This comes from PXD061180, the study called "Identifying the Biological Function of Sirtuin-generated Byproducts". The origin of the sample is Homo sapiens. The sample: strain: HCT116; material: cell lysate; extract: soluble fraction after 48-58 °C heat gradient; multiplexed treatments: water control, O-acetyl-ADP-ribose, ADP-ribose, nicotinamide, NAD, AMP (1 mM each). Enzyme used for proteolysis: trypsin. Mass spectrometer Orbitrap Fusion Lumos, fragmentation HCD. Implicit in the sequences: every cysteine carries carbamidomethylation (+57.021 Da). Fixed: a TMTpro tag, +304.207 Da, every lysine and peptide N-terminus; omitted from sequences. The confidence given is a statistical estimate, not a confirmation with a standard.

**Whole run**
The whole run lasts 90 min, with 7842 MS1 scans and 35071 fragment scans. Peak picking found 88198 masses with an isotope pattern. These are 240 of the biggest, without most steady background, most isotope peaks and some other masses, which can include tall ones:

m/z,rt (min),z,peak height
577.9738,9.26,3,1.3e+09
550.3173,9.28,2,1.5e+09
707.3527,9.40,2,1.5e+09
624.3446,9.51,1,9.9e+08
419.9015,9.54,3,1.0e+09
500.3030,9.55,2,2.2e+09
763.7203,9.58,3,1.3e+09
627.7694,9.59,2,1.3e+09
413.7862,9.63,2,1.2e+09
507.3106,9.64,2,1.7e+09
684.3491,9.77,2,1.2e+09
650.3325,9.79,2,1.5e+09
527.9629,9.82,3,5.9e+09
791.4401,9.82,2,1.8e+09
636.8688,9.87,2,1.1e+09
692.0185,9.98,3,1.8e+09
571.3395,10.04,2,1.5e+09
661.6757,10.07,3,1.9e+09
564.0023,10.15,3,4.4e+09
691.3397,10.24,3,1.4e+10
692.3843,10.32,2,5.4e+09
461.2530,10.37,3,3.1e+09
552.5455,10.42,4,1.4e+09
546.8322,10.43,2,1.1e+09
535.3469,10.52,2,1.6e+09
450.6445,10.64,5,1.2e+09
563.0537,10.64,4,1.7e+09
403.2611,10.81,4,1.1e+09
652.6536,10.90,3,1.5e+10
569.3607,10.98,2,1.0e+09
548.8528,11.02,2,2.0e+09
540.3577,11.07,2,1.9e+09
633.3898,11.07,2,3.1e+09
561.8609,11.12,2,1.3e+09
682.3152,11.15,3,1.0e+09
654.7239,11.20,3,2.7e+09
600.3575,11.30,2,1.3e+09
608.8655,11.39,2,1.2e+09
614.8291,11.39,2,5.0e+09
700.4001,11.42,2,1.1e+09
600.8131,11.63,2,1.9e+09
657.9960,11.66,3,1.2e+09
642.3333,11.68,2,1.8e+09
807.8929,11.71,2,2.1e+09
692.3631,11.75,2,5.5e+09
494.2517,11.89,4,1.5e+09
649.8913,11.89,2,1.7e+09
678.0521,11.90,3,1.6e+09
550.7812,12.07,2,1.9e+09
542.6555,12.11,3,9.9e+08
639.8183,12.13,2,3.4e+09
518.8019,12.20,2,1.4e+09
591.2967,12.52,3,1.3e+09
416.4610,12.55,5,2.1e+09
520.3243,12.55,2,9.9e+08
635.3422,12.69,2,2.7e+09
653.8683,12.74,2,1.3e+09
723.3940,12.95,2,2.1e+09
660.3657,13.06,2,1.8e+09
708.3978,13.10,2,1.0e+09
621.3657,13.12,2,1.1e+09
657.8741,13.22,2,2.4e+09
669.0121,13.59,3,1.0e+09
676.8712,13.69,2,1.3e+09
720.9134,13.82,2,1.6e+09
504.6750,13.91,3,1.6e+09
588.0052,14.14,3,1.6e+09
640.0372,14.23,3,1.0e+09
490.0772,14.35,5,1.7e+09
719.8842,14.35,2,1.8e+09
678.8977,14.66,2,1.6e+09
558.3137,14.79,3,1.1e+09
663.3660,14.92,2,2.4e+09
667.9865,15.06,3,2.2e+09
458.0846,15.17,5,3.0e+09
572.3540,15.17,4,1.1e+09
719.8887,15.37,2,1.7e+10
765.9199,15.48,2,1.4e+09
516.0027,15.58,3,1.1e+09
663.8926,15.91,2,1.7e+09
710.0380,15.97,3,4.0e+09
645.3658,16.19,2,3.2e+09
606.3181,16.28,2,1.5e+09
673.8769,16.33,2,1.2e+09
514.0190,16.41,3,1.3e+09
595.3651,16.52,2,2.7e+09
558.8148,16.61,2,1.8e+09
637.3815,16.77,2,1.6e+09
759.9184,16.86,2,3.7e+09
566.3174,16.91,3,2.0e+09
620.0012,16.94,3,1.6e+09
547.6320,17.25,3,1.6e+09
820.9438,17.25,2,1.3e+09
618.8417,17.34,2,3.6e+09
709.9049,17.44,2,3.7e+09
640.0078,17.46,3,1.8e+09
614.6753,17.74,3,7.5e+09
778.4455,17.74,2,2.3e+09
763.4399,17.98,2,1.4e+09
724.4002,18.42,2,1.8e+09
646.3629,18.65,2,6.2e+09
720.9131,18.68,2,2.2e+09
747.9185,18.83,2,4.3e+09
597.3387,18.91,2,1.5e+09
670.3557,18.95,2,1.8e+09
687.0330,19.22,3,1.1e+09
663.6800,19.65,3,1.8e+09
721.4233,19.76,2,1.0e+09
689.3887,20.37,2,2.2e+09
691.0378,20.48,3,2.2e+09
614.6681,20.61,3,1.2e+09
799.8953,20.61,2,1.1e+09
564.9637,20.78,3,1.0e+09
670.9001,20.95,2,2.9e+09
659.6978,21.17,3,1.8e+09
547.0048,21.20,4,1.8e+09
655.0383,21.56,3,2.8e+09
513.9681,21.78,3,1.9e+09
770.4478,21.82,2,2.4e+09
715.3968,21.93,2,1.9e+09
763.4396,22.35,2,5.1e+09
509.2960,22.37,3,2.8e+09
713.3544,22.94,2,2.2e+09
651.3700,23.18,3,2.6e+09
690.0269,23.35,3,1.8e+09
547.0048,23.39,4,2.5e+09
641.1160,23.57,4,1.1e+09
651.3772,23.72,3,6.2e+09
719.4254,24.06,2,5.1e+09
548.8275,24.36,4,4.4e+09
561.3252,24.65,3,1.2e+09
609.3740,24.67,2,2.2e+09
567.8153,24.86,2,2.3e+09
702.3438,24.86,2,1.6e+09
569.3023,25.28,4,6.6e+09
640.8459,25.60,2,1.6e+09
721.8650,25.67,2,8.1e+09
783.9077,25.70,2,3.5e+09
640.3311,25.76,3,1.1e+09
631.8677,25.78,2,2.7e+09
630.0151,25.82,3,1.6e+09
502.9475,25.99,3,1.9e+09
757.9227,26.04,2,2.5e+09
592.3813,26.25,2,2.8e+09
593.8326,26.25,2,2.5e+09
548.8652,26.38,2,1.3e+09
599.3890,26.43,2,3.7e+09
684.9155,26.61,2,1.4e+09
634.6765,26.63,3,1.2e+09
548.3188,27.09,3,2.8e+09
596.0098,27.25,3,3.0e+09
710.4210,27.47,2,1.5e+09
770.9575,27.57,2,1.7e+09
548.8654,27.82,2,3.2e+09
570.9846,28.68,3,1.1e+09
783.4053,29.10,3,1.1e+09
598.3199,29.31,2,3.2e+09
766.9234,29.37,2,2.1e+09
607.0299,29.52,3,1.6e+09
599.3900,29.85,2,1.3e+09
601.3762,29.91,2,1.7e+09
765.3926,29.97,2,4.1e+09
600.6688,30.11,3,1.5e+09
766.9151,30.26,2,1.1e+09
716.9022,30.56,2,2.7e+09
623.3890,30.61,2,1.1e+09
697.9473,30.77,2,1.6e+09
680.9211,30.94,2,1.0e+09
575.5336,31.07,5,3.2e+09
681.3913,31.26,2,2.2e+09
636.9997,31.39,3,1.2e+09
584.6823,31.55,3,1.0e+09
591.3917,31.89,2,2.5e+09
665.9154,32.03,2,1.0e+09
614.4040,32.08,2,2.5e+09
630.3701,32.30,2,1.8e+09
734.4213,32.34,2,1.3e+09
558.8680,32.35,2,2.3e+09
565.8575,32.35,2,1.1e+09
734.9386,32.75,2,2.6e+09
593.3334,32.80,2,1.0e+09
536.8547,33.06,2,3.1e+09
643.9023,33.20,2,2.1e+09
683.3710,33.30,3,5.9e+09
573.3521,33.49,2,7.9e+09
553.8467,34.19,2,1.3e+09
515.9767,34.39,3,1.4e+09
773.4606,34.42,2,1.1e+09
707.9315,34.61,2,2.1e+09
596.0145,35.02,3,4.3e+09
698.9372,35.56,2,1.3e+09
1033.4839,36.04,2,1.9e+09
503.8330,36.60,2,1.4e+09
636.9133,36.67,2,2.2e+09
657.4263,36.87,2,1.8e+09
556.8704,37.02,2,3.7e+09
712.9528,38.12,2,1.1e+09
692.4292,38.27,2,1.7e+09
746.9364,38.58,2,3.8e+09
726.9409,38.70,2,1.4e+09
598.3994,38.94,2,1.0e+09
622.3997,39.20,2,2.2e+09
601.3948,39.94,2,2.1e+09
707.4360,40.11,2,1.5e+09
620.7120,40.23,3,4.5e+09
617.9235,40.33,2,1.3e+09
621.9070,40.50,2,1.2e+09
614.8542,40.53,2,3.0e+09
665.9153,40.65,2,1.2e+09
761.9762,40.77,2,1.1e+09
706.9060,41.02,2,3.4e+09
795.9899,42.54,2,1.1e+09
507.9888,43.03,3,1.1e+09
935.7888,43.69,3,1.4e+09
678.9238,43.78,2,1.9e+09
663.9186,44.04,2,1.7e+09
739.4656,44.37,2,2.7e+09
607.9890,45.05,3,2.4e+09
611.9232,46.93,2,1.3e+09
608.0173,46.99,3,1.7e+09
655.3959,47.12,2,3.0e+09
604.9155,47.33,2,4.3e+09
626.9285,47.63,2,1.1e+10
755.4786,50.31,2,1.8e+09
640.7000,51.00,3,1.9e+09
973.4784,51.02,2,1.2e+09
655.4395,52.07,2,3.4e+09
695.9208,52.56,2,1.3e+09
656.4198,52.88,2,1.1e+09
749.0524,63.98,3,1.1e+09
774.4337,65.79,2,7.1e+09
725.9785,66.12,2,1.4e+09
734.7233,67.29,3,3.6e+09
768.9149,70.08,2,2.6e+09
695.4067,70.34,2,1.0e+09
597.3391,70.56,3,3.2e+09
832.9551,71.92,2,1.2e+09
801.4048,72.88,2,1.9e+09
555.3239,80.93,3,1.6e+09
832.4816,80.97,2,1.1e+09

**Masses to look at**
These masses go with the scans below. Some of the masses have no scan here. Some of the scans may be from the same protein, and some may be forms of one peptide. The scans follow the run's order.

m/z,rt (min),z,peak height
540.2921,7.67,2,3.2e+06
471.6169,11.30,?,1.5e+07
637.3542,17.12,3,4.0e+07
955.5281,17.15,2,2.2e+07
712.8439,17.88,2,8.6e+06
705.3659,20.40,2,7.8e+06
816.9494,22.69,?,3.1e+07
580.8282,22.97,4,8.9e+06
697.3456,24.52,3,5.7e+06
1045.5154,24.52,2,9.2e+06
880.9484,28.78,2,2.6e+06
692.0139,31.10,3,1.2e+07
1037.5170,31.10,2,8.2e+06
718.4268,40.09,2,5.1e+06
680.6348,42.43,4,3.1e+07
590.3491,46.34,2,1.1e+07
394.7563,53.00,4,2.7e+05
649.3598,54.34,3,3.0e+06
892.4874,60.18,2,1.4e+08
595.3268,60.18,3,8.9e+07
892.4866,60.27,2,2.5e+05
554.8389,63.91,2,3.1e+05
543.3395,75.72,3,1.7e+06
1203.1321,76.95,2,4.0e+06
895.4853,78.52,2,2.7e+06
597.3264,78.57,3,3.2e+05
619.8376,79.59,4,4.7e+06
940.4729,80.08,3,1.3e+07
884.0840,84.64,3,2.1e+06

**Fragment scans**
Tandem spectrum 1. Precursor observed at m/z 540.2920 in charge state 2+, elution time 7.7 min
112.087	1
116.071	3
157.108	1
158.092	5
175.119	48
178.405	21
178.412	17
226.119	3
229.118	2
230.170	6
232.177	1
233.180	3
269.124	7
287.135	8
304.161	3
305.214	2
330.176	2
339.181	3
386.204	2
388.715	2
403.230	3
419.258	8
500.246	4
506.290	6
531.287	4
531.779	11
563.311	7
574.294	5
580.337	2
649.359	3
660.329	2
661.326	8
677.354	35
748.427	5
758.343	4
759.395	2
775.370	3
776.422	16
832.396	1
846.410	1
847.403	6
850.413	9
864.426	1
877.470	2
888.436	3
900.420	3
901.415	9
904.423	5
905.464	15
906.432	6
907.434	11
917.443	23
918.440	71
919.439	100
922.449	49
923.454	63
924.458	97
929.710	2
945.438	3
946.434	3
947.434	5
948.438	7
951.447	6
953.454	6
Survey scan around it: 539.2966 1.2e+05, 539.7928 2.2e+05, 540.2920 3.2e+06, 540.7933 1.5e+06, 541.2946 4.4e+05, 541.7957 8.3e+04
Peak assignments: y1 +R 175.119, y2 +E 304.161, y3 +V 403.230, y5 +GN 574.294, y6 +S 661.326, b1 +N 419.258, b2 +S 506.290, b3 +G 563.311, b4 +N 677.354, b5 +V 776.422, b6 +E 905.464, y1-H2O 157.108, y1-NH3 158.092, y2-NH3 287.135, y3-NH3 386.204, y4-NH3 500.246, b4-NH3 660.329, b5-NH3 759.395, b6-NH3 888.436, a4 649.359, a5 748.427, a6 877.470, p-H2O++ 531.287, p-NH3++ 531.779, imm. R-NH3 112.087, tag ion 305.214
Best match: NSGNVER
Conf.: near certain, 99%
Protein: 26S proteasome non-ATPase regulatory subunit 13 (PSMD13, Q9UNM6)

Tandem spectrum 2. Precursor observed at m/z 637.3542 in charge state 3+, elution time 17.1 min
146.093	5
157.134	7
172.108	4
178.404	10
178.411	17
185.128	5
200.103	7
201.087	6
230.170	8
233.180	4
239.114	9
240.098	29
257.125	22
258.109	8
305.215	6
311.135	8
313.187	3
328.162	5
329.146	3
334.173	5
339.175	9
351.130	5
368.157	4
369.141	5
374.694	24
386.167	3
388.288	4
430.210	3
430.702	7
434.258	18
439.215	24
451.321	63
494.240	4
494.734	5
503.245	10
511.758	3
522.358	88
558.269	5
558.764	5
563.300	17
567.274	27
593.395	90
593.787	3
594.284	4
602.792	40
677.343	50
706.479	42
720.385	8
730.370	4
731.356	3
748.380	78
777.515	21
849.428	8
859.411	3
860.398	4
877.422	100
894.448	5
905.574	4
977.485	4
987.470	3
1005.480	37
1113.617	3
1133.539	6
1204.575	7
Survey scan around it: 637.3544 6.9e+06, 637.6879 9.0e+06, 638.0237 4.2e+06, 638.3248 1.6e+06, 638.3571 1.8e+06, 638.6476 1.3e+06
Peak assignments: y1 +K 451.321, y2 +A 522.358, y3 +A 593.395, y4 +L 706.479, y5 +A 777.515, y6 +Q 905.574, b1 +E 434.258, b2 +E 563.300, b3 +N 677.343, b4 +A 748.380, b5 +E 877.422, b6 +Q 1005.480, b7 +Q 1133.539, b8 +A 1204.575, b4-H2O 730.370, b4-NH3 731.356, b5-H2O 859.411, b5-NH3 860.398, b6-H2O 987.470, a4 720.385, a5 849.428, a6 977.485, int AL-CO 157.134, int QA-CO 172.108, int AL 185.128, int QA 200.103, int AE 201.087, int EQ-H2O 240.098, int QQ 257.125, int EQ 258.109, int AEQ-H2O 311.135, int QAL 313.187, int QQA 328.162, int AEQ 329.146, int EQQ-H2O 368.157, int EQQ 386.167, tag ion 305.215
Best match: EENAEQQALAAK
Conf.: near certain, 99%
Protein: Structural maintenance of chromosomes protein 3 (SMC3, Q9UQE7)

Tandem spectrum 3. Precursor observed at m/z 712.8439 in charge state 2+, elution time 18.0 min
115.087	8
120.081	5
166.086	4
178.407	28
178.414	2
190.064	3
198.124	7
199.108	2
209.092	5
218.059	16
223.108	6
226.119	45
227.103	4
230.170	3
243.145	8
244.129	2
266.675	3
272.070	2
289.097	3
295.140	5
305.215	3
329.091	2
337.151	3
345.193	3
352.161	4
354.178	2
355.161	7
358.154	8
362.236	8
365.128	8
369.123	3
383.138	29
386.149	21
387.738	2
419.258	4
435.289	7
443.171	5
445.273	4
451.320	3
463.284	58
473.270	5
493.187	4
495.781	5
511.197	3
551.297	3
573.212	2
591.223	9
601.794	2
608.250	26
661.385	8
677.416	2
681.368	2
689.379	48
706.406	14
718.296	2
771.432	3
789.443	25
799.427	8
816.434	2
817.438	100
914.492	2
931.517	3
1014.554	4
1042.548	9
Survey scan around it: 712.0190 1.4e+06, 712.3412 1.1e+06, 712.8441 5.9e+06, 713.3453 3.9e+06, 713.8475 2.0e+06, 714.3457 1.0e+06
Peak assignments: y1 +F 166.086, y2 +G 223.108, y3 +C 383.138, y4 +Q 511.197, y5 +P 608.250, b1 +G 362.236, b2 +T 463.284, b4 +PE 689.379, b5 +Q 817.438, b6 +P 914.492, b7 +Q 1042.548, y3-H2O 365.128, y4-H2O 493.187, y5-NH3 591.223, b2-H2O 445.273, b5-H2O 799.427, a2 435.289, a4 661.385, a5 789.443, a7 1014.554, int CG-CO 190.064, int QP-CO 198.124, int TP 199.108, int PE-H2O 209.092, int CG 218.059, int QP 226.119, int PE 227.103, int QC 289.097, int PEQ-H2O 337.151, int QPQ 354.178, int PEQ 355.161, int PQC 386.149, int PQCG 443.171, imm. F 120.081, tag ion 305.215
Best match: GTPEQPQCGF
Conf.: near certain, 99%
Protein: Glutaredoxin-related protein 5, mitochondrial (GLRX5, Q86SX6)

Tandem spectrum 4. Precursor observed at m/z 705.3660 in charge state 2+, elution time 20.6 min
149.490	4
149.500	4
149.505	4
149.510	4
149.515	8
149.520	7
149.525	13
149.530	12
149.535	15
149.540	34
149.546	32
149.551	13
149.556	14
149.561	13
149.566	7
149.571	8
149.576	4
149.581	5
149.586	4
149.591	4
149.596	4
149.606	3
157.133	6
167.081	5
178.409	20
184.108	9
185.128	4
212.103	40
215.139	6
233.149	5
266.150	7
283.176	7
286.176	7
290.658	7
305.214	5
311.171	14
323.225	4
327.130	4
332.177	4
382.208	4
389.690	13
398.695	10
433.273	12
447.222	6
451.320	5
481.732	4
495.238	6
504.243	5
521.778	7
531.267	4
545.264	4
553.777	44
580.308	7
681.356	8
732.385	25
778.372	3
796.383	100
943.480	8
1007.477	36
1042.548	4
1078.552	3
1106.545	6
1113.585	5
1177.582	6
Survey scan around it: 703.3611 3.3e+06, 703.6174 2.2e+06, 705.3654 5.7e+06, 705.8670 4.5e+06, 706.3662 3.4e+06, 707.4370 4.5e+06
Peak assignments: y2 +LT 233.149, b1 +Q 433.273, b2 +M(ox) 580.308, b3 +T 681.356, b4 +D 796.383, b6 +PN 1007.477, b7 +V 1106.545, b8 +A 1177.582, y2-H2O 215.139, y3-H2O 286.176, b4-CH4SO 732.385, b4-H2O 778.372, b6-CH4SO 943.480, b7-CH4SO 1042.548, b8-CH4SO 1113.585, a7 1078.552, int PNV 311.171, int DPN 327.130, int PNVA 382.208, tag ion 305.214
Best match: QM(ox)TDPNVALT
Conf.: near certain, 99%
Protein: 26S proteasome non-ATPase regulatory subunit 13 (PSMD13, Q9UNM6)

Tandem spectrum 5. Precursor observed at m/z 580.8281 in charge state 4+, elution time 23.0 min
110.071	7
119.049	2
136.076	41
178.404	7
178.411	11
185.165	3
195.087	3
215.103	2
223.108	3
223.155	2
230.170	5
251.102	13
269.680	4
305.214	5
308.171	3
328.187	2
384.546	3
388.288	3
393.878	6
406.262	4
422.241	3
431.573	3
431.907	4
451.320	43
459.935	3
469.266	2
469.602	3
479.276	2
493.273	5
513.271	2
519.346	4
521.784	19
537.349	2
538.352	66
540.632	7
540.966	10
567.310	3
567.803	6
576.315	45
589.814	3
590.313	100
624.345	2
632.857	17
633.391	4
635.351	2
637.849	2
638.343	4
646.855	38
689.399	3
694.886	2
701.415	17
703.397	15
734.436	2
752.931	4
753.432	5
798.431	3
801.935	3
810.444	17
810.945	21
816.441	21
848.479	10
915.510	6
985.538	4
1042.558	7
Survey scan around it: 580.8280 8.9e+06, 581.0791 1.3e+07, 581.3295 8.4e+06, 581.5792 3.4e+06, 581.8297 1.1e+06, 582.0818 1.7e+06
Peak assignments: y1 +K 451.320, y2 +S 538.352, y2++ 269.680, y3 +Y 701.415, y4 +D 816.441, y5 +V 915.510, b1 +T 406.262, b2 +L 519.346, b3 +N 633.391, b4 +T 734.436, b5 +N 848.479, b6 +H 985.538, b6++ 493.273, b7 +G 1042.558, b7++ 521.784, b8++ +H 590.313, b8+++ 393.878, b9++ +I 646.855, b9+++ 431.573, b10++ +L 703.397, b10+++ 469.266, b11++ +V 752.931, b12++ +D 810.444, b12+++ 540.632, y4-H2O 798.431, b7-NH3++ 513.271, b9-H2O++ 637.849, b9-NH3++ 638.343, b10-NH3++ 694.886, b12-NH3++ 801.935, int HG 195.087, int VD 215.103, int YS-CO 223.108, int YS 251.102, int GHI 308.171, int LVD 328.187, imm. H 110.071, imm. Y 136.076, tag ion 305.214, b9+++ isotope 431.907, b10+++ isotope 469.602, b12+++ isotope 540.966, b11++ isotope 753.432, b12++ isotope 810.945
Best match: TLNTNHGHILVDYSK
Conf.: near certain, 99%
Protein: Glucose-6-phosphate isomerase (GPI, P06744)

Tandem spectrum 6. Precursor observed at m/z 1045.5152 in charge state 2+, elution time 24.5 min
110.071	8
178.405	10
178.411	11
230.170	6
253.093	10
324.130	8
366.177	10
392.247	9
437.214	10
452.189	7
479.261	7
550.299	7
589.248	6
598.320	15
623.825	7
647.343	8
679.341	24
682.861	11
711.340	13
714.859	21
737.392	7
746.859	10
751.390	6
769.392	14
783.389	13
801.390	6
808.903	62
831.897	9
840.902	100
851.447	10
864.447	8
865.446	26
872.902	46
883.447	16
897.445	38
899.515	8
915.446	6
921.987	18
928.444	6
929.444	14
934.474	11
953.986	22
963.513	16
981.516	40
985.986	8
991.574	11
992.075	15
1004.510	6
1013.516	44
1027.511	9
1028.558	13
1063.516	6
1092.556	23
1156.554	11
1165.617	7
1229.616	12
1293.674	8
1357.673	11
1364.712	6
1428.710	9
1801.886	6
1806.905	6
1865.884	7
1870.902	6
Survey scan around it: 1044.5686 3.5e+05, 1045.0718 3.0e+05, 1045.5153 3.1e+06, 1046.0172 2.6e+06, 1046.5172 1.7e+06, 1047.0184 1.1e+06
Peak assignments: y5 598.320, y8 +HQA 934.474, y9 +E 1063.516, b1 +S 392.247, b5 928.444, b6 +V 1027.511, b7 +E 1156.554, b9++ +HQ 711.340, b10++ +A 746.859, b12++ +HD 872.902, b13++ +I 929.444, b14++ +L 985.986, b5-CH4SO 864.447, b6-CH4SO 963.513, b7-CH4SO 1092.556, b8-CH4SO 1229.616, b9-CH4SO 1357.673, b10-CH4SO 1428.710, p-CH4SO++ 1013.516, int AHD 324.130, int VEH 366.177, int AHDI 437.214, int QAHD 452.189, int LVEH 479.261, imm. H 110.071
Best match: SM(ox)EM(ox)LVEHQAHDILT
Conf.: near certain, 99%
Protein: 26S proteasome non-ATPase regulatory subunit 13 (PSMD13, Q9UNM6)

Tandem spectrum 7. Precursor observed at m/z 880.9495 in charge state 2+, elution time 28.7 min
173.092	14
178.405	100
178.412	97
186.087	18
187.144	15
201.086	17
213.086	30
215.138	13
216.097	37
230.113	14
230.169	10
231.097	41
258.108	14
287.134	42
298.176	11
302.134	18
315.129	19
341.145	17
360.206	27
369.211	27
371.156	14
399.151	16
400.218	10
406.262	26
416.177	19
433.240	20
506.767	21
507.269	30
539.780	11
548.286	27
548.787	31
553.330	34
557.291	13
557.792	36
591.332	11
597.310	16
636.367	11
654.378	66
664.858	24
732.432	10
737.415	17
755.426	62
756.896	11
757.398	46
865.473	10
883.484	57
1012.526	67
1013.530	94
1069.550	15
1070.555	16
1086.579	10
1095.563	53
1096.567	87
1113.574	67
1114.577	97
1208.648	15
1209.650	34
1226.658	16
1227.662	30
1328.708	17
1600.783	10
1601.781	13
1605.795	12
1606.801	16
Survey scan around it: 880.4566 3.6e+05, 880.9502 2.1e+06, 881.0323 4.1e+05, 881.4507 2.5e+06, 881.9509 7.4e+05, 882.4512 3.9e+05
Peak assignments: b1 +T 406.262, b2 +F 553.330, b3 +T 654.378, b4 +T 755.426, b5 +Q 883.484, b6 +E 1012.526, b7 +T 1113.574, b8 +I 1226.658, y2-H2O 231.097, y3-H2O 302.134, y4-H2O 416.177, b3-H2O 636.367, b4-H2O 737.415, b5-H2O 865.473, b7-H2O 1095.563, b8-H2O 1208.648, int TNA 287.134, int NAE 315.129, int ITNA 400.218
Best match: TFTTQETITNAET
Conf.: near certain, 99%
Protein: Glucose-6-phosphate isomerase (GPI, P06744)

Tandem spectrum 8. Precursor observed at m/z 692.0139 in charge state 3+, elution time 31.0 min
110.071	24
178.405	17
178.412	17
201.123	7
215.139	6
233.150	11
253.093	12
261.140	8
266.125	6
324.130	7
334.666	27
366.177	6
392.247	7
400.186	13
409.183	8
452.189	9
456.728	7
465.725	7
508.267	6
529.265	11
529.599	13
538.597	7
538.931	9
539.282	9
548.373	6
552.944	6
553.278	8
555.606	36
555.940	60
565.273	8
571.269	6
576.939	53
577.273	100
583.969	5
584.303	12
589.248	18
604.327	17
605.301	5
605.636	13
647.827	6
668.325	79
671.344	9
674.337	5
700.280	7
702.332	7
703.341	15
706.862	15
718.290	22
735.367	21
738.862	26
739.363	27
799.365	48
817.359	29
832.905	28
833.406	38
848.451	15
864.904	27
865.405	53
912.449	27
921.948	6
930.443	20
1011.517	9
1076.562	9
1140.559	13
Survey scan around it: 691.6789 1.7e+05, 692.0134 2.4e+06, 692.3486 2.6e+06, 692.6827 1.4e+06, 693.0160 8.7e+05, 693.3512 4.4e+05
Compared with scan 6, this peptide measures about 16.00 Da lighter. The peaks in common include scan 6's b1. Shifted by that mass, divided by the ion's charge: scan 6's b5 to 912.449, b6 to 1011.517, b7 to 1140.559, b9++ to 703.341, b10++ to 738.862.
Peak assignments: y2 +LT 233.150, b1 +S 392.247, b2 +M(ox) 539.282, b3 +E 668.325, b4 +M 799.365, b5 +L 912.449, b6 +V 1011.517, b7 +E 1140.559, b9++ +HQ 703.341, b10++ +A 738.862, b12++ +HD 864.904, y2-H2O 215.139, b3-CH4SO 604.327, b4-CH4SO 735.367, b5-CH4SO 848.451, b7-CH4SO 1076.562, int AHD 324.130, int VEH 366.177, int QAHD 452.189, imm. H 110.071, b10++ isotope 739.363, b12++ isotope 865.405
Best match: SM(ox)EMLVEHQAHDILT
Conf.: near certain, 99%
Protein: 26S proteasome non-ATPase regulatory subunit 13 (PSMD13, Q9UNM6)

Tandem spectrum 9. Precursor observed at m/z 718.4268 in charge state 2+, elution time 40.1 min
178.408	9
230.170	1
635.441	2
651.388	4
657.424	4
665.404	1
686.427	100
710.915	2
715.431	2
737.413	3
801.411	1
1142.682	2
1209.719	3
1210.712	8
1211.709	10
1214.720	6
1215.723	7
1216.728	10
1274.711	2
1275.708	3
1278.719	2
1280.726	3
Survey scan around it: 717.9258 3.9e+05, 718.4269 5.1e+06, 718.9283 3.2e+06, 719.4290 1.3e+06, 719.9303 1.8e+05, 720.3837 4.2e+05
Peak assignments: none
Best match: not identified

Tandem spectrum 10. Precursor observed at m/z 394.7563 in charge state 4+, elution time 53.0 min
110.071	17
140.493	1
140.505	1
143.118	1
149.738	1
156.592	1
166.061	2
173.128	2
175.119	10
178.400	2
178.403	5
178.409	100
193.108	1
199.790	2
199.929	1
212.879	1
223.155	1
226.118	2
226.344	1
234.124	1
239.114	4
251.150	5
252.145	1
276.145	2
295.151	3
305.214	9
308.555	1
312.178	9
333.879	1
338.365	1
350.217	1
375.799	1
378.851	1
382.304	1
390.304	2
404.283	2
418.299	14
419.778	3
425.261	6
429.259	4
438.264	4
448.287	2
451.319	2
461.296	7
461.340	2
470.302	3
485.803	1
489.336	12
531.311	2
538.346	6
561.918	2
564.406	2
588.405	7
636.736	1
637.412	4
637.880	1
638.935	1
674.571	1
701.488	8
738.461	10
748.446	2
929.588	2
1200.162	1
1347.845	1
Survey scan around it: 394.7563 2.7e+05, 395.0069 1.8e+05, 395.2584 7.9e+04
Peak assignments: y1 +R 175.119, y2 +H 312.178, y2++ 156.592, y3 +L 425.261, y4 +L 538.346, y5 +V 637.412, y6 +T 738.461, y7++ +H 438.264, b1 +L 418.299, b2 +A 489.336, b3 +V 588.405, b4 +L 701.488, b5++ +H 419.778, b6++ +T 470.302, y2-NH3 295.151, y7-H2O++ 429.259, y8-H2O++ 485.803, b6-H2O++ 461.296, a1 390.304, a2 461.340, int LH-CO 223.155, int HT 239.114, int LH 251.150, int VLH 350.217, imm. H 110.071, tag ion 305.214
Best match: LAVLHTVLLHR
Conf.: near certain, 99%
Protein: Autophagy-related protein 101 (ATG101, Q9BSB4)

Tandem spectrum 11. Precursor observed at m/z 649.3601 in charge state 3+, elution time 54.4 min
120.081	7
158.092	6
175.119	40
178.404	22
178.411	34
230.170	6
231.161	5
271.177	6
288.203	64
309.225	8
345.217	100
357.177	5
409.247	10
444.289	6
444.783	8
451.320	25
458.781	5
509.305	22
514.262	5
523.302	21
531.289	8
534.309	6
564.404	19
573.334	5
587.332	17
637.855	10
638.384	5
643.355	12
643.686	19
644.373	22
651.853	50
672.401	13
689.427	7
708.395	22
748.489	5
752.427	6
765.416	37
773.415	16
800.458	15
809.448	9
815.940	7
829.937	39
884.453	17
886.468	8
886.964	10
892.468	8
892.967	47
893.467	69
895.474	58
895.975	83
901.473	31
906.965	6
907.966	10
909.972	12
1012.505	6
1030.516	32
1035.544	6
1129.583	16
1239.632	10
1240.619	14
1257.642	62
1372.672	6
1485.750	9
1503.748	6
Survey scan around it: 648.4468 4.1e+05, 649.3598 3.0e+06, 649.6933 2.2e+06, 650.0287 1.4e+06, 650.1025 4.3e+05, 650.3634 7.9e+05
Peak assignments: y1 +R 175.119, y2 +L 288.203, y4 +NE 531.289, y5 +L 644.373, y6 +E 773.415, y7 +Q 901.473, y8 +E 1030.516, y9 +V 1129.583, y10 +Q 1257.642, y11 +D 1372.672, y12 +L 1485.750, b1++ +R 231.161, b3 +LD 689.427, b3++ 345.217, b4++ +Q 409.247, b5++ +V 458.781, b6++ +E 523.302, b7++ +Q 587.332, b8++ +E 651.853, b9++ +L 708.395, b10++ +N 765.416, b11++ +E 829.937, y1-NH3 158.092, y2-NH3 271.177, y4-NH3 514.262, y7-NH3 884.453, y8-H2O 1012.505, y10-H2O 1239.632, y10-NH3 1240.619, b3-NH3 672.401, b4-NH3 800.458, p-H2O+++ 643.355, p-NH3+++ 643.686, int LDQ 357.177
Best match: RLDQVEQELNELR
Conf.: near certain, 99%
Protein: Structural maintenance of chromosomes protein 3 (SMC3, Q9UQE7)

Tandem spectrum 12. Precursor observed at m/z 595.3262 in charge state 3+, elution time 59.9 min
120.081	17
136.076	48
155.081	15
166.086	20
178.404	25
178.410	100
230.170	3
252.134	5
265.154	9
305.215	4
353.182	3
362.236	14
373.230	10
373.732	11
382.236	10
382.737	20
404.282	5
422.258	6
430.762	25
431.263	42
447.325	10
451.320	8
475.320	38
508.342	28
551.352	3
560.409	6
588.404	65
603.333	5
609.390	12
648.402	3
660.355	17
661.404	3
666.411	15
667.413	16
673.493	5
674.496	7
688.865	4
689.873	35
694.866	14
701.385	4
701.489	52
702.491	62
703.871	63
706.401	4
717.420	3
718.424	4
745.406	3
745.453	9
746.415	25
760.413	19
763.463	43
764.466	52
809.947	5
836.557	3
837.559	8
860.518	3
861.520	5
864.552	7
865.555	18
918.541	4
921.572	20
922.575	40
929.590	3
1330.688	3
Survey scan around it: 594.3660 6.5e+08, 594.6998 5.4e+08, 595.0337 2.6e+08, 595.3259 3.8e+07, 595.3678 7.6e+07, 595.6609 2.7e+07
Peak assignments: y1 +F 166.086, y2 +V 265.154, b1 +V 404.282, b2 +F 551.352, b8++ 603.333, b9++ +N 660.355, b10++ +S 703.871, b11++ +I 760.413, b12++ +V 809.947, b10-H2O++ 694.866, imm. F 120.081, tag ion 305.215
Best match: VFEGNRPTNSIVF
Conf.: near certain, 99%
Protein: Glucose-6-phosphate isomerase (GPI, P06744)

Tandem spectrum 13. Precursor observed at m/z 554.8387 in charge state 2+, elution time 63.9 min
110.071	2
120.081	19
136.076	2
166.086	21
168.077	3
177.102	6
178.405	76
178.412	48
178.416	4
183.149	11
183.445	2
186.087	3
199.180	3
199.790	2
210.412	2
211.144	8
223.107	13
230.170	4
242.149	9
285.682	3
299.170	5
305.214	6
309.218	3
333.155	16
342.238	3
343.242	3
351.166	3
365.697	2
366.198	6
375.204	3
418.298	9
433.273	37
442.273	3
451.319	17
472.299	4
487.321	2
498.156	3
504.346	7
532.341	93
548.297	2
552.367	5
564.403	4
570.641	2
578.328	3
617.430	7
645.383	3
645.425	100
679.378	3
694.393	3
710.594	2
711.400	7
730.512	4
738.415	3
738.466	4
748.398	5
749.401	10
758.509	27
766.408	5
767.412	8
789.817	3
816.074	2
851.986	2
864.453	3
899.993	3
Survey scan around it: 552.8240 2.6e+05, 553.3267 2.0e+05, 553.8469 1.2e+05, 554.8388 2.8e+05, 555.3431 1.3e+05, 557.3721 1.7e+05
Peak assignments: y1 +F 166.086, y2 +G 223.107, y3 +Q 351.166, b1 +Q 433.273, b2 +V 532.341, b3 +I 645.425, b4 +I 758.509, y3-H2O 333.155, a2 504.346, a3 617.430, a4 730.512, int QG 186.087, int IQ 242.149, int IQG 299.170, imm. F 120.081, tag ion 305.214
Best match: QVIIQGF
Conf.: near certain, 98%
Protein: Structural maintenance of chromosomes protein 3 (SMC3, Q9UQE7)

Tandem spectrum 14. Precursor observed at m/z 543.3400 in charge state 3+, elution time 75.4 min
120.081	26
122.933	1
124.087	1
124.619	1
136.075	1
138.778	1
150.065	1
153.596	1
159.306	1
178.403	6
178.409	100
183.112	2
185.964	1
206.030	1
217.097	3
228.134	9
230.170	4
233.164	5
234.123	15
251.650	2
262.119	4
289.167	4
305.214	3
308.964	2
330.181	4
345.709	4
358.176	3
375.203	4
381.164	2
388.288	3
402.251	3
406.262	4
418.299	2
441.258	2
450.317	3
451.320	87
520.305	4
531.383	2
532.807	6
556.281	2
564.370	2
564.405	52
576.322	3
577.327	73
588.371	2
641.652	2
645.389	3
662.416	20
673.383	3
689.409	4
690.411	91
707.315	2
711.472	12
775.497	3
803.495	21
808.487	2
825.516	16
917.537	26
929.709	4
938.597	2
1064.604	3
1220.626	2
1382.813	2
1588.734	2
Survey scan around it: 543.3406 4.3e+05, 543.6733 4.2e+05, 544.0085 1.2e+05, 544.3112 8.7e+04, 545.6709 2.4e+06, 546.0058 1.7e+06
Peak assignments: y1 +K 451.320, y2 +I 564.405, y3 +F 711.472, y4 +N 825.516, y5 +I 938.597, b1 +T 406.262, b2 +N 520.305, b3 +G 577.327, b4 +L 690.411, b5 +I 803.495, b6 +N 917.537, b7 +F 1064.604, y4-NH3 808.487, b4-NH3 673.383, a4 662.416, a5 775.497, int IN 228.134, int NF-CO 234.123, int NF 262.119, int INF 375.203, imm. F 120.081, tag ion 305.214
Best match: TNGLINFIK
Conf.: near certain, 99%
Protein: Glucose-6-phosphate isomerase (GPI, P06744)

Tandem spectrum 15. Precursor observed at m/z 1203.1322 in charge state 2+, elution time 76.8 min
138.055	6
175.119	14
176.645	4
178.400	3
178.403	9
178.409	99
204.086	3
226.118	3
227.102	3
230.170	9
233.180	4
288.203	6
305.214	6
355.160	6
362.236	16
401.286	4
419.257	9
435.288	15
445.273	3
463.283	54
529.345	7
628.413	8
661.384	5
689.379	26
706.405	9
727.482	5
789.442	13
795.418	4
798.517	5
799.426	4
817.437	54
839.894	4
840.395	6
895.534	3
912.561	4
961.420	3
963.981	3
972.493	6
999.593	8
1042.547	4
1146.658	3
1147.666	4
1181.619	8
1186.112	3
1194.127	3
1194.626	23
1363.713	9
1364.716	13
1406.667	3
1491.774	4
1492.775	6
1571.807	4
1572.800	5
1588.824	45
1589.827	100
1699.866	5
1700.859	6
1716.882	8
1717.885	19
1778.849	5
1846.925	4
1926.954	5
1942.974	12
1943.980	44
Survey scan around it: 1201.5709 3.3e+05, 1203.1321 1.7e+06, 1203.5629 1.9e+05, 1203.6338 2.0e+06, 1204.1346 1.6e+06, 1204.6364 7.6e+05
Against scan 3, the neutral mass is about 980.58 Da heavier. Recurring here: scan 3's b1, b2, b4, b5 and b7. Moved by the same mass: scan 3's y1 to 1146.658 (y10 here), y3 to 1363.713 (y12 here), y4 to 1491.774 (y13 here), y5 to 1588.824 (y14 here).
Peak assignments: y1 +R 175.119, y2 +L 288.203, y3 +I 401.286, y4 +Q 529.345, y5 +V 628.413, y6 +V 727.482, y7 +A 798.517, y8 +N 912.561, y9 +S 999.593, y10 +F 1146.658, y12 +CG 1363.713, y13 +Q 1491.774, y14 +P 1588.824, y15 +Q 1716.882, y17 +PE 1942.974, b1 +G 362.236, b2 +T 463.283, b4 +PE 689.379, b5 +Q 817.437, b7 +PQ 1042.547, b10 +CGF 1406.667, y8-NH3 895.534, y14-NH3 1571.807, y15-NH3 1699.866, b2-H2O 445.273, b5-H2O 799.426, a2 435.288, a4 661.384, a5 789.442, p-H2O++ 1194.127, p-NH3++ 1194.626, int QP 226.118, int PE 227.102, int PEQ 355.160, tag ion 305.214, y10 isotope 1147.666, y12 isotope 1364.716, y13 isotope 1492.775, y14-NH3 isotope 1572.800, y15-NH3 isotope 1700.859
Best match: GTPEQPQCGFSNAVVQILR
Conf.: near certain, 99%
Protein: Glutaredoxin-related protein 5, mitochondrial (GLRX5, Q86SX6)

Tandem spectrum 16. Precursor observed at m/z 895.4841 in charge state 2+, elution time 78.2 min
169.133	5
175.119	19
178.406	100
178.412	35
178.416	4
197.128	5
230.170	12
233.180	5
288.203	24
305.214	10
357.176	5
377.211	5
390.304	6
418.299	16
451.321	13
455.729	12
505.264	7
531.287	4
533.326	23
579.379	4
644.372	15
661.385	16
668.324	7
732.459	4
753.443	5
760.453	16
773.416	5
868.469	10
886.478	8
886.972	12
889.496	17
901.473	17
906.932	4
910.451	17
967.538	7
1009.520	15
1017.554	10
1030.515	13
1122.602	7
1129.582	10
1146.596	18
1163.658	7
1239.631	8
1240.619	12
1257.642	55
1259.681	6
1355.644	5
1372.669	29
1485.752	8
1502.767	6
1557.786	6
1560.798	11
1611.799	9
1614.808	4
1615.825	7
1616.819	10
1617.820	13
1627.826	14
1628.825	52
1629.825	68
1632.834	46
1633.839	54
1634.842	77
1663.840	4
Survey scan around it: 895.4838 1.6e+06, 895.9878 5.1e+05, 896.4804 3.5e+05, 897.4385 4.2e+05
Compared with scan 11, this peptide measures about 156.10 Da lighter. The peaks in common include scan 11's y4, y5, y6, y7, y8, y9, y10 and y11. Moved by the same mass: that scan's b3 to 533.326 (b2 here).
Peak assignments: y1 +R 175.119, y2 +L 288.203, y4 +NE 531.287, y5 +L 644.372, y6 +E 773.416, y7 +Q 901.473, y8 +E 1030.515, y9 +V 1129.582, y10 +Q 1257.642, y11 +D 1372.669, b1 +L 418.299, b2 +D 533.326, b3 +Q 661.385, b4 +V 760.453, b5 +E 889.496, b6 +Q 1017.554, b7 +E 1146.596, b8 +L 1259.681, b10 +NE 1502.767, y10-H2O 1239.631, y10-NH3 1240.619, y11-NH3 1355.644, a1 390.304, a4 732.459, p-H2O++ 886.478, p-NH3++ 886.972, int QVE 357.176, tag ion 305.214
Best match: LDQVEQELNELR
Conf.: near certain, 99%
Protein: Structural maintenance of chromosomes protein 3 (SMC3, Q9UQE7)

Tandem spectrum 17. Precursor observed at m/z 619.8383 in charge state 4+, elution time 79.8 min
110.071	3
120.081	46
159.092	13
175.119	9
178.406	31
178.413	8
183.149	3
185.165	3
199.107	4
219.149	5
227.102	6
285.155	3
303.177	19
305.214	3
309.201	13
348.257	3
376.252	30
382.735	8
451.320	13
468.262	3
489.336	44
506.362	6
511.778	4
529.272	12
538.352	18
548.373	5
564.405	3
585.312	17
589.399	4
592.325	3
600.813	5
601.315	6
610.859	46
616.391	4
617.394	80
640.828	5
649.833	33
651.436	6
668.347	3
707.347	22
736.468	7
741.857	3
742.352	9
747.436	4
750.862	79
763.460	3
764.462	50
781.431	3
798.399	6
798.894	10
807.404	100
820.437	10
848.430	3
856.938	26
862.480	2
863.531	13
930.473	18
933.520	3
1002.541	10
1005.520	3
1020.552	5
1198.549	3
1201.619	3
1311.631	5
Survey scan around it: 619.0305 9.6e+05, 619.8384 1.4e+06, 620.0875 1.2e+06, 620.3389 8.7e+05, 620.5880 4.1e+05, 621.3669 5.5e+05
Peak assignments: y1 +R 175.119, y2 +Q 303.177, y4 +PE 529.272, y7++ +HLR 468.262, y8++ +S 511.778, y9++ +F 585.312, y10++ +E 649.833, y11++ +D 707.347, y12++ +S 750.862, y13++ +L 807.404, y14++ +V 856.938, y15++ +F 930.473, b1 +A 376.252, b2 +I 489.336, b3 +Q 617.394, b4 +F 764.462, b5 +V 863.531, y5-NH3 668.347, y6-NH3 781.431, y8-NH3 1005.520, y10-H2O++ 640.828, y12-H2O++ 741.857, y12-NH3++ 742.352, y13-H2O++ 798.399, y13-NH3++ 798.894, y14-NH3++ 848.430, b4-NH3 747.436, a1 348.257, a3 589.399, a4 736.468, int PE-CO 199.107, int PE 227.102, imm. H 110.071, imm. F 120.081, tag ion 305.214
Best match: AIQFVLSDEFSHLRPEQR
Conf.: near certain, 99%
Protein: Structural maintenance of chromosomes protein 3 (SMC3, Q9UQE7)

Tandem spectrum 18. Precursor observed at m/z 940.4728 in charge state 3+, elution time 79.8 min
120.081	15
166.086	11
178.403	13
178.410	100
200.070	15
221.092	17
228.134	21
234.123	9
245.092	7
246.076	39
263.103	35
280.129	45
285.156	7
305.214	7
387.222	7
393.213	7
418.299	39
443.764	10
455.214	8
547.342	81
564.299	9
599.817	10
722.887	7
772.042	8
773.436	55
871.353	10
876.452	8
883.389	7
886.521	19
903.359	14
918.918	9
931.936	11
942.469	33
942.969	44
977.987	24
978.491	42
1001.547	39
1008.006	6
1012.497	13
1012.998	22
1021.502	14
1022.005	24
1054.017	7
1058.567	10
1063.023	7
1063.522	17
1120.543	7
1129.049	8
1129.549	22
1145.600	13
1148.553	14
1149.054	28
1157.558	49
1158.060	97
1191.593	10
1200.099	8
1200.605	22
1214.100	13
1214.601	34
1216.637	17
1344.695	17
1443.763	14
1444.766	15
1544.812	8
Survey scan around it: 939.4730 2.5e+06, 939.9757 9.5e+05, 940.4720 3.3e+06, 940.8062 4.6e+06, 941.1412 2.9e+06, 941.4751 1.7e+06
Peak assignments: y1 +F 166.086, y2 +N 280.129, y3 +I 393.213, b1 +I 418.299, b2 +E 547.342, b4 +PE 773.436, b5 +L 886.521, b6 +D 1001.547, b7 +G 1058.567, b8 +S 1145.600, b9 +A 1216.637, b10 +Q 1344.695, b11 +V 1443.763, b12 +T 1544.812, b15++ +SHD 942.469, b16++ +A 977.987, b17++ +S 1021.502, b19++ +TN 1129.049, b20++ +G 1157.558, b21++ +L 1214.100, y2-NH3 263.103, b17-H2O++ 1012.497, b17-NH3++ 1012.998, b18-H2O++ 1063.023, b18-NH3++ 1063.522, b19-NH3++ 1120.543, b20-H2O++ 1148.553, b20-NH3++ 1149.054, int QV 228.134, int NGL 285.156, int PELD 455.214, imm. F 120.081, tag ion 305.214, b15++ isotope 942.969, b16++ isotope 978.491, b17++ isotope 1022.005, b20++ isotope 1158.060, b21++ isotope 1214.601, b11 isotope 1444.766
Best match: IEPELDGSAQVTSHDASTNGLINF
Conf.: near certain, 99%
Protein: Glucose-6-phosphate isomerase (GPI, P06744)

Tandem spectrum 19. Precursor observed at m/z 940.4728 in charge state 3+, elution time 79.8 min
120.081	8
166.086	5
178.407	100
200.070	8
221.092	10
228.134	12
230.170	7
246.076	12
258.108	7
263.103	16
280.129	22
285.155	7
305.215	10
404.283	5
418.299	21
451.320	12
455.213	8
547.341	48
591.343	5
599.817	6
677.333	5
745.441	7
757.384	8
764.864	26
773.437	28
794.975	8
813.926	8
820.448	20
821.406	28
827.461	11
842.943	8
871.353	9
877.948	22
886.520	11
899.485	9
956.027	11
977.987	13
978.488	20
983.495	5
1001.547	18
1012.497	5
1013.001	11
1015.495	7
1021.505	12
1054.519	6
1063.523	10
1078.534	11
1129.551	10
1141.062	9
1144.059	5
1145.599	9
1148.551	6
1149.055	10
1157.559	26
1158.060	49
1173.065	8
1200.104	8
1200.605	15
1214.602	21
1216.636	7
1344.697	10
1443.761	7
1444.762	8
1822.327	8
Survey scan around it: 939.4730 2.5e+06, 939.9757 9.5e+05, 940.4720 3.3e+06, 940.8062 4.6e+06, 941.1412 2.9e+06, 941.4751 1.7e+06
Same precursor as scan 18 and at about the same time. Shared peaks include that scan's b9, b10, b11, b16++, b17++, b20++, y1 and y2.
Peak assignments: y1 +F 166.086, y2 +N 280.129, b1 +I 418.299, b2 +E 547.341, b4 +PE 773.437, b5 +L 886.520, b6 +D 1001.547, b8 +GS 1145.599, b9 +A 1216.636, b10 +Q 1344.697, b11 +V 1443.761, b16++ 977.987, b17++ +S 1021.505, b20++ +TNG 1157.559, y2-NH3 263.103, b17-H2O++ 1012.497, b18-NH3++ 1063.523, b20-H2O++ 1148.551, b20-NH3++ 1149.055, a4 745.441, int NGL 285.155, int PELD 455.213, imm. F 120.081, tag ion 305.215, b16++ isotope 978.488, b17-H2O++ isotope 1013.001, b20++ isotope 1158.060, b11 isotope 1444.762
Best match: IEPELDGSAQVTSHDASTNGLINF
Conf.: near certain, 99%
Protein: Glucose-6-phosphate isomerase (GPI, P06744)

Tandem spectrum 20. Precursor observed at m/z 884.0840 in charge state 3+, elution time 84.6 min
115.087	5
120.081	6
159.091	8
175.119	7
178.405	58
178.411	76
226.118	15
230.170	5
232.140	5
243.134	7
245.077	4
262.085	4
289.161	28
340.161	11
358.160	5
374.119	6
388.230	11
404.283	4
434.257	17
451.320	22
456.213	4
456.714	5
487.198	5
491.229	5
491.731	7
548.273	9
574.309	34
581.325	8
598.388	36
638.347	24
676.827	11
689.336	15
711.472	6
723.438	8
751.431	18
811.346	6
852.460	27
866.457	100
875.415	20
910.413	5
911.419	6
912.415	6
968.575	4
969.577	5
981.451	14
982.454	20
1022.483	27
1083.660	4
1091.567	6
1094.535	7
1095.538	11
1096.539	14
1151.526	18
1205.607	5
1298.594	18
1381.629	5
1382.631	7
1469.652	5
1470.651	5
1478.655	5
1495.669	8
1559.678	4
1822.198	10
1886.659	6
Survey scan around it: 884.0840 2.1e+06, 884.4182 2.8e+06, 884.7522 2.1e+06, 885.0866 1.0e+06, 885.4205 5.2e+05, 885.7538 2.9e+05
Peak assignments: y1 +R 175.119, y2 +G 232.140, y3 +G 289.161, y4 +V 388.230, y5 +W 574.309, y6 +D 689.336, y7 +W 875.415, y8 +F 1022.483, y9 +E 1151.526, y10 +F 1298.594, y12 +NM(ox) 1559.678, b1 +E 434.257, b2 +F 581.325, b3 +G 638.347, b4 +I 751.431, b5 +D 866.457, b7 +PQ 1091.567, b8 +N 1205.607, y11-CH4SO 1381.629, y12-CH4SO 1495.669, a4 723.438, int PQ 226.118, int NM(ox) 262.085, int PQN 340.161, int PQNM(ox) 487.198, imm. F 120.081, imm. W 159.091, y11-CH4SO isotope 1382.631
Best match: EFGIDPQNM(ox)FEFWDWVGGR
Conf.: near certain, 99%
Protein: Glucose-6-phosphate isomerase (GPI, P06744)

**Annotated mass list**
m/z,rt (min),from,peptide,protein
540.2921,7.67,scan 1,NSGNVER,PSMD13
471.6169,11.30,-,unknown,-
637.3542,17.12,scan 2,EENAEQQALAAK,SMC3
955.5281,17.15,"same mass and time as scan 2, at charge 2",EENAEQQALAAK,SMC3
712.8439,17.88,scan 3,GTPEQPQCGF,GLRX5
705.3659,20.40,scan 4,QM(ox)TDPNVALT,PSMD13
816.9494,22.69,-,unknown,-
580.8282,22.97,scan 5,TLNTNHGHILVDYSK,GPI
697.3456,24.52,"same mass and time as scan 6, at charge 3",SM(ox)EM(ox)LVEHQAHDILT,PSMD13
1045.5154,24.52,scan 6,SM(ox)EM(ox)LVEHQAHDILT,PSMD13
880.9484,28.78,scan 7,TFTTQETITNAET,GPI
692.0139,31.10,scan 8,SM(ox)EMLVEHQAHDILT,PSMD13
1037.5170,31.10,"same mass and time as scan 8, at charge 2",SM(ox)EMLVEHQAHDILT,PSMD13
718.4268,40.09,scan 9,unknown,-
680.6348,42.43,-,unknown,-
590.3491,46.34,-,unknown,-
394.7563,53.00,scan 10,LAVLHTVLLHR,ATG101
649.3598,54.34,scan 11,RLDQVEQELNELR,SMC3
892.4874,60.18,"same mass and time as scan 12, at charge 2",VFEGNRPTNSIVF,GPI
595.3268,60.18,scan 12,VFEGNRPTNSIVF,GPI
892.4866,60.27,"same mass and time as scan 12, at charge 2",VFEGNRPTNSIVF,GPI
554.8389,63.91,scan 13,QVIIQGF,SMC3
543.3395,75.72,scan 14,TNGLINFIK,GPI
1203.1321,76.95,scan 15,GTPEQPQCGFSNAVVQILR,GLRX5
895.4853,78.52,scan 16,LDQVEQELNELR,SMC3
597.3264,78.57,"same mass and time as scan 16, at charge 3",LDQVEQELNELR,SMC3
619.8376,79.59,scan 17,AIQFVLSDEFSHLRPEQR,SMC3
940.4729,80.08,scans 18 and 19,IEPELDGSAQVTSHDASTNGLINF,GPI
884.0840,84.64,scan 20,EFGIDPQNM(ox)FEFWDWVGGR,GPI

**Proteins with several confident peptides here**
- Scans 1, 4, 6 and 8: 3 peptides of 26S proteasome non-ATPase regulatory subunit 13 (PSMD13, Q9UNM6). These scans cover residues 86-95, 241-247 and 362-376 of its 376 residues.
- Scans 2, 11, 13, 16 and 17: 5 peptides of Structural maintenance of chromosomes protein 3 (SMC3, Q9UQE7). These scans cover residues 5-11, 44-61, 475-486 and 839-851 of its 1217 residues.
- Scans 3 and 15: 2 peptides of Glutaredoxin-related protein 5, mitochondrial (GLRX5, Q86SX6). These scans cover residues 60-78 of its 157 residues.
- Scans 5, 7, 12, 14, 18, 19 and 20: 6 peptides of Glucose-6-phosphate isomerase (GPI, P06744). These scans cover residues 43-57, 212-224, 255-273, 467-479 and 525-550 of its 558 residues.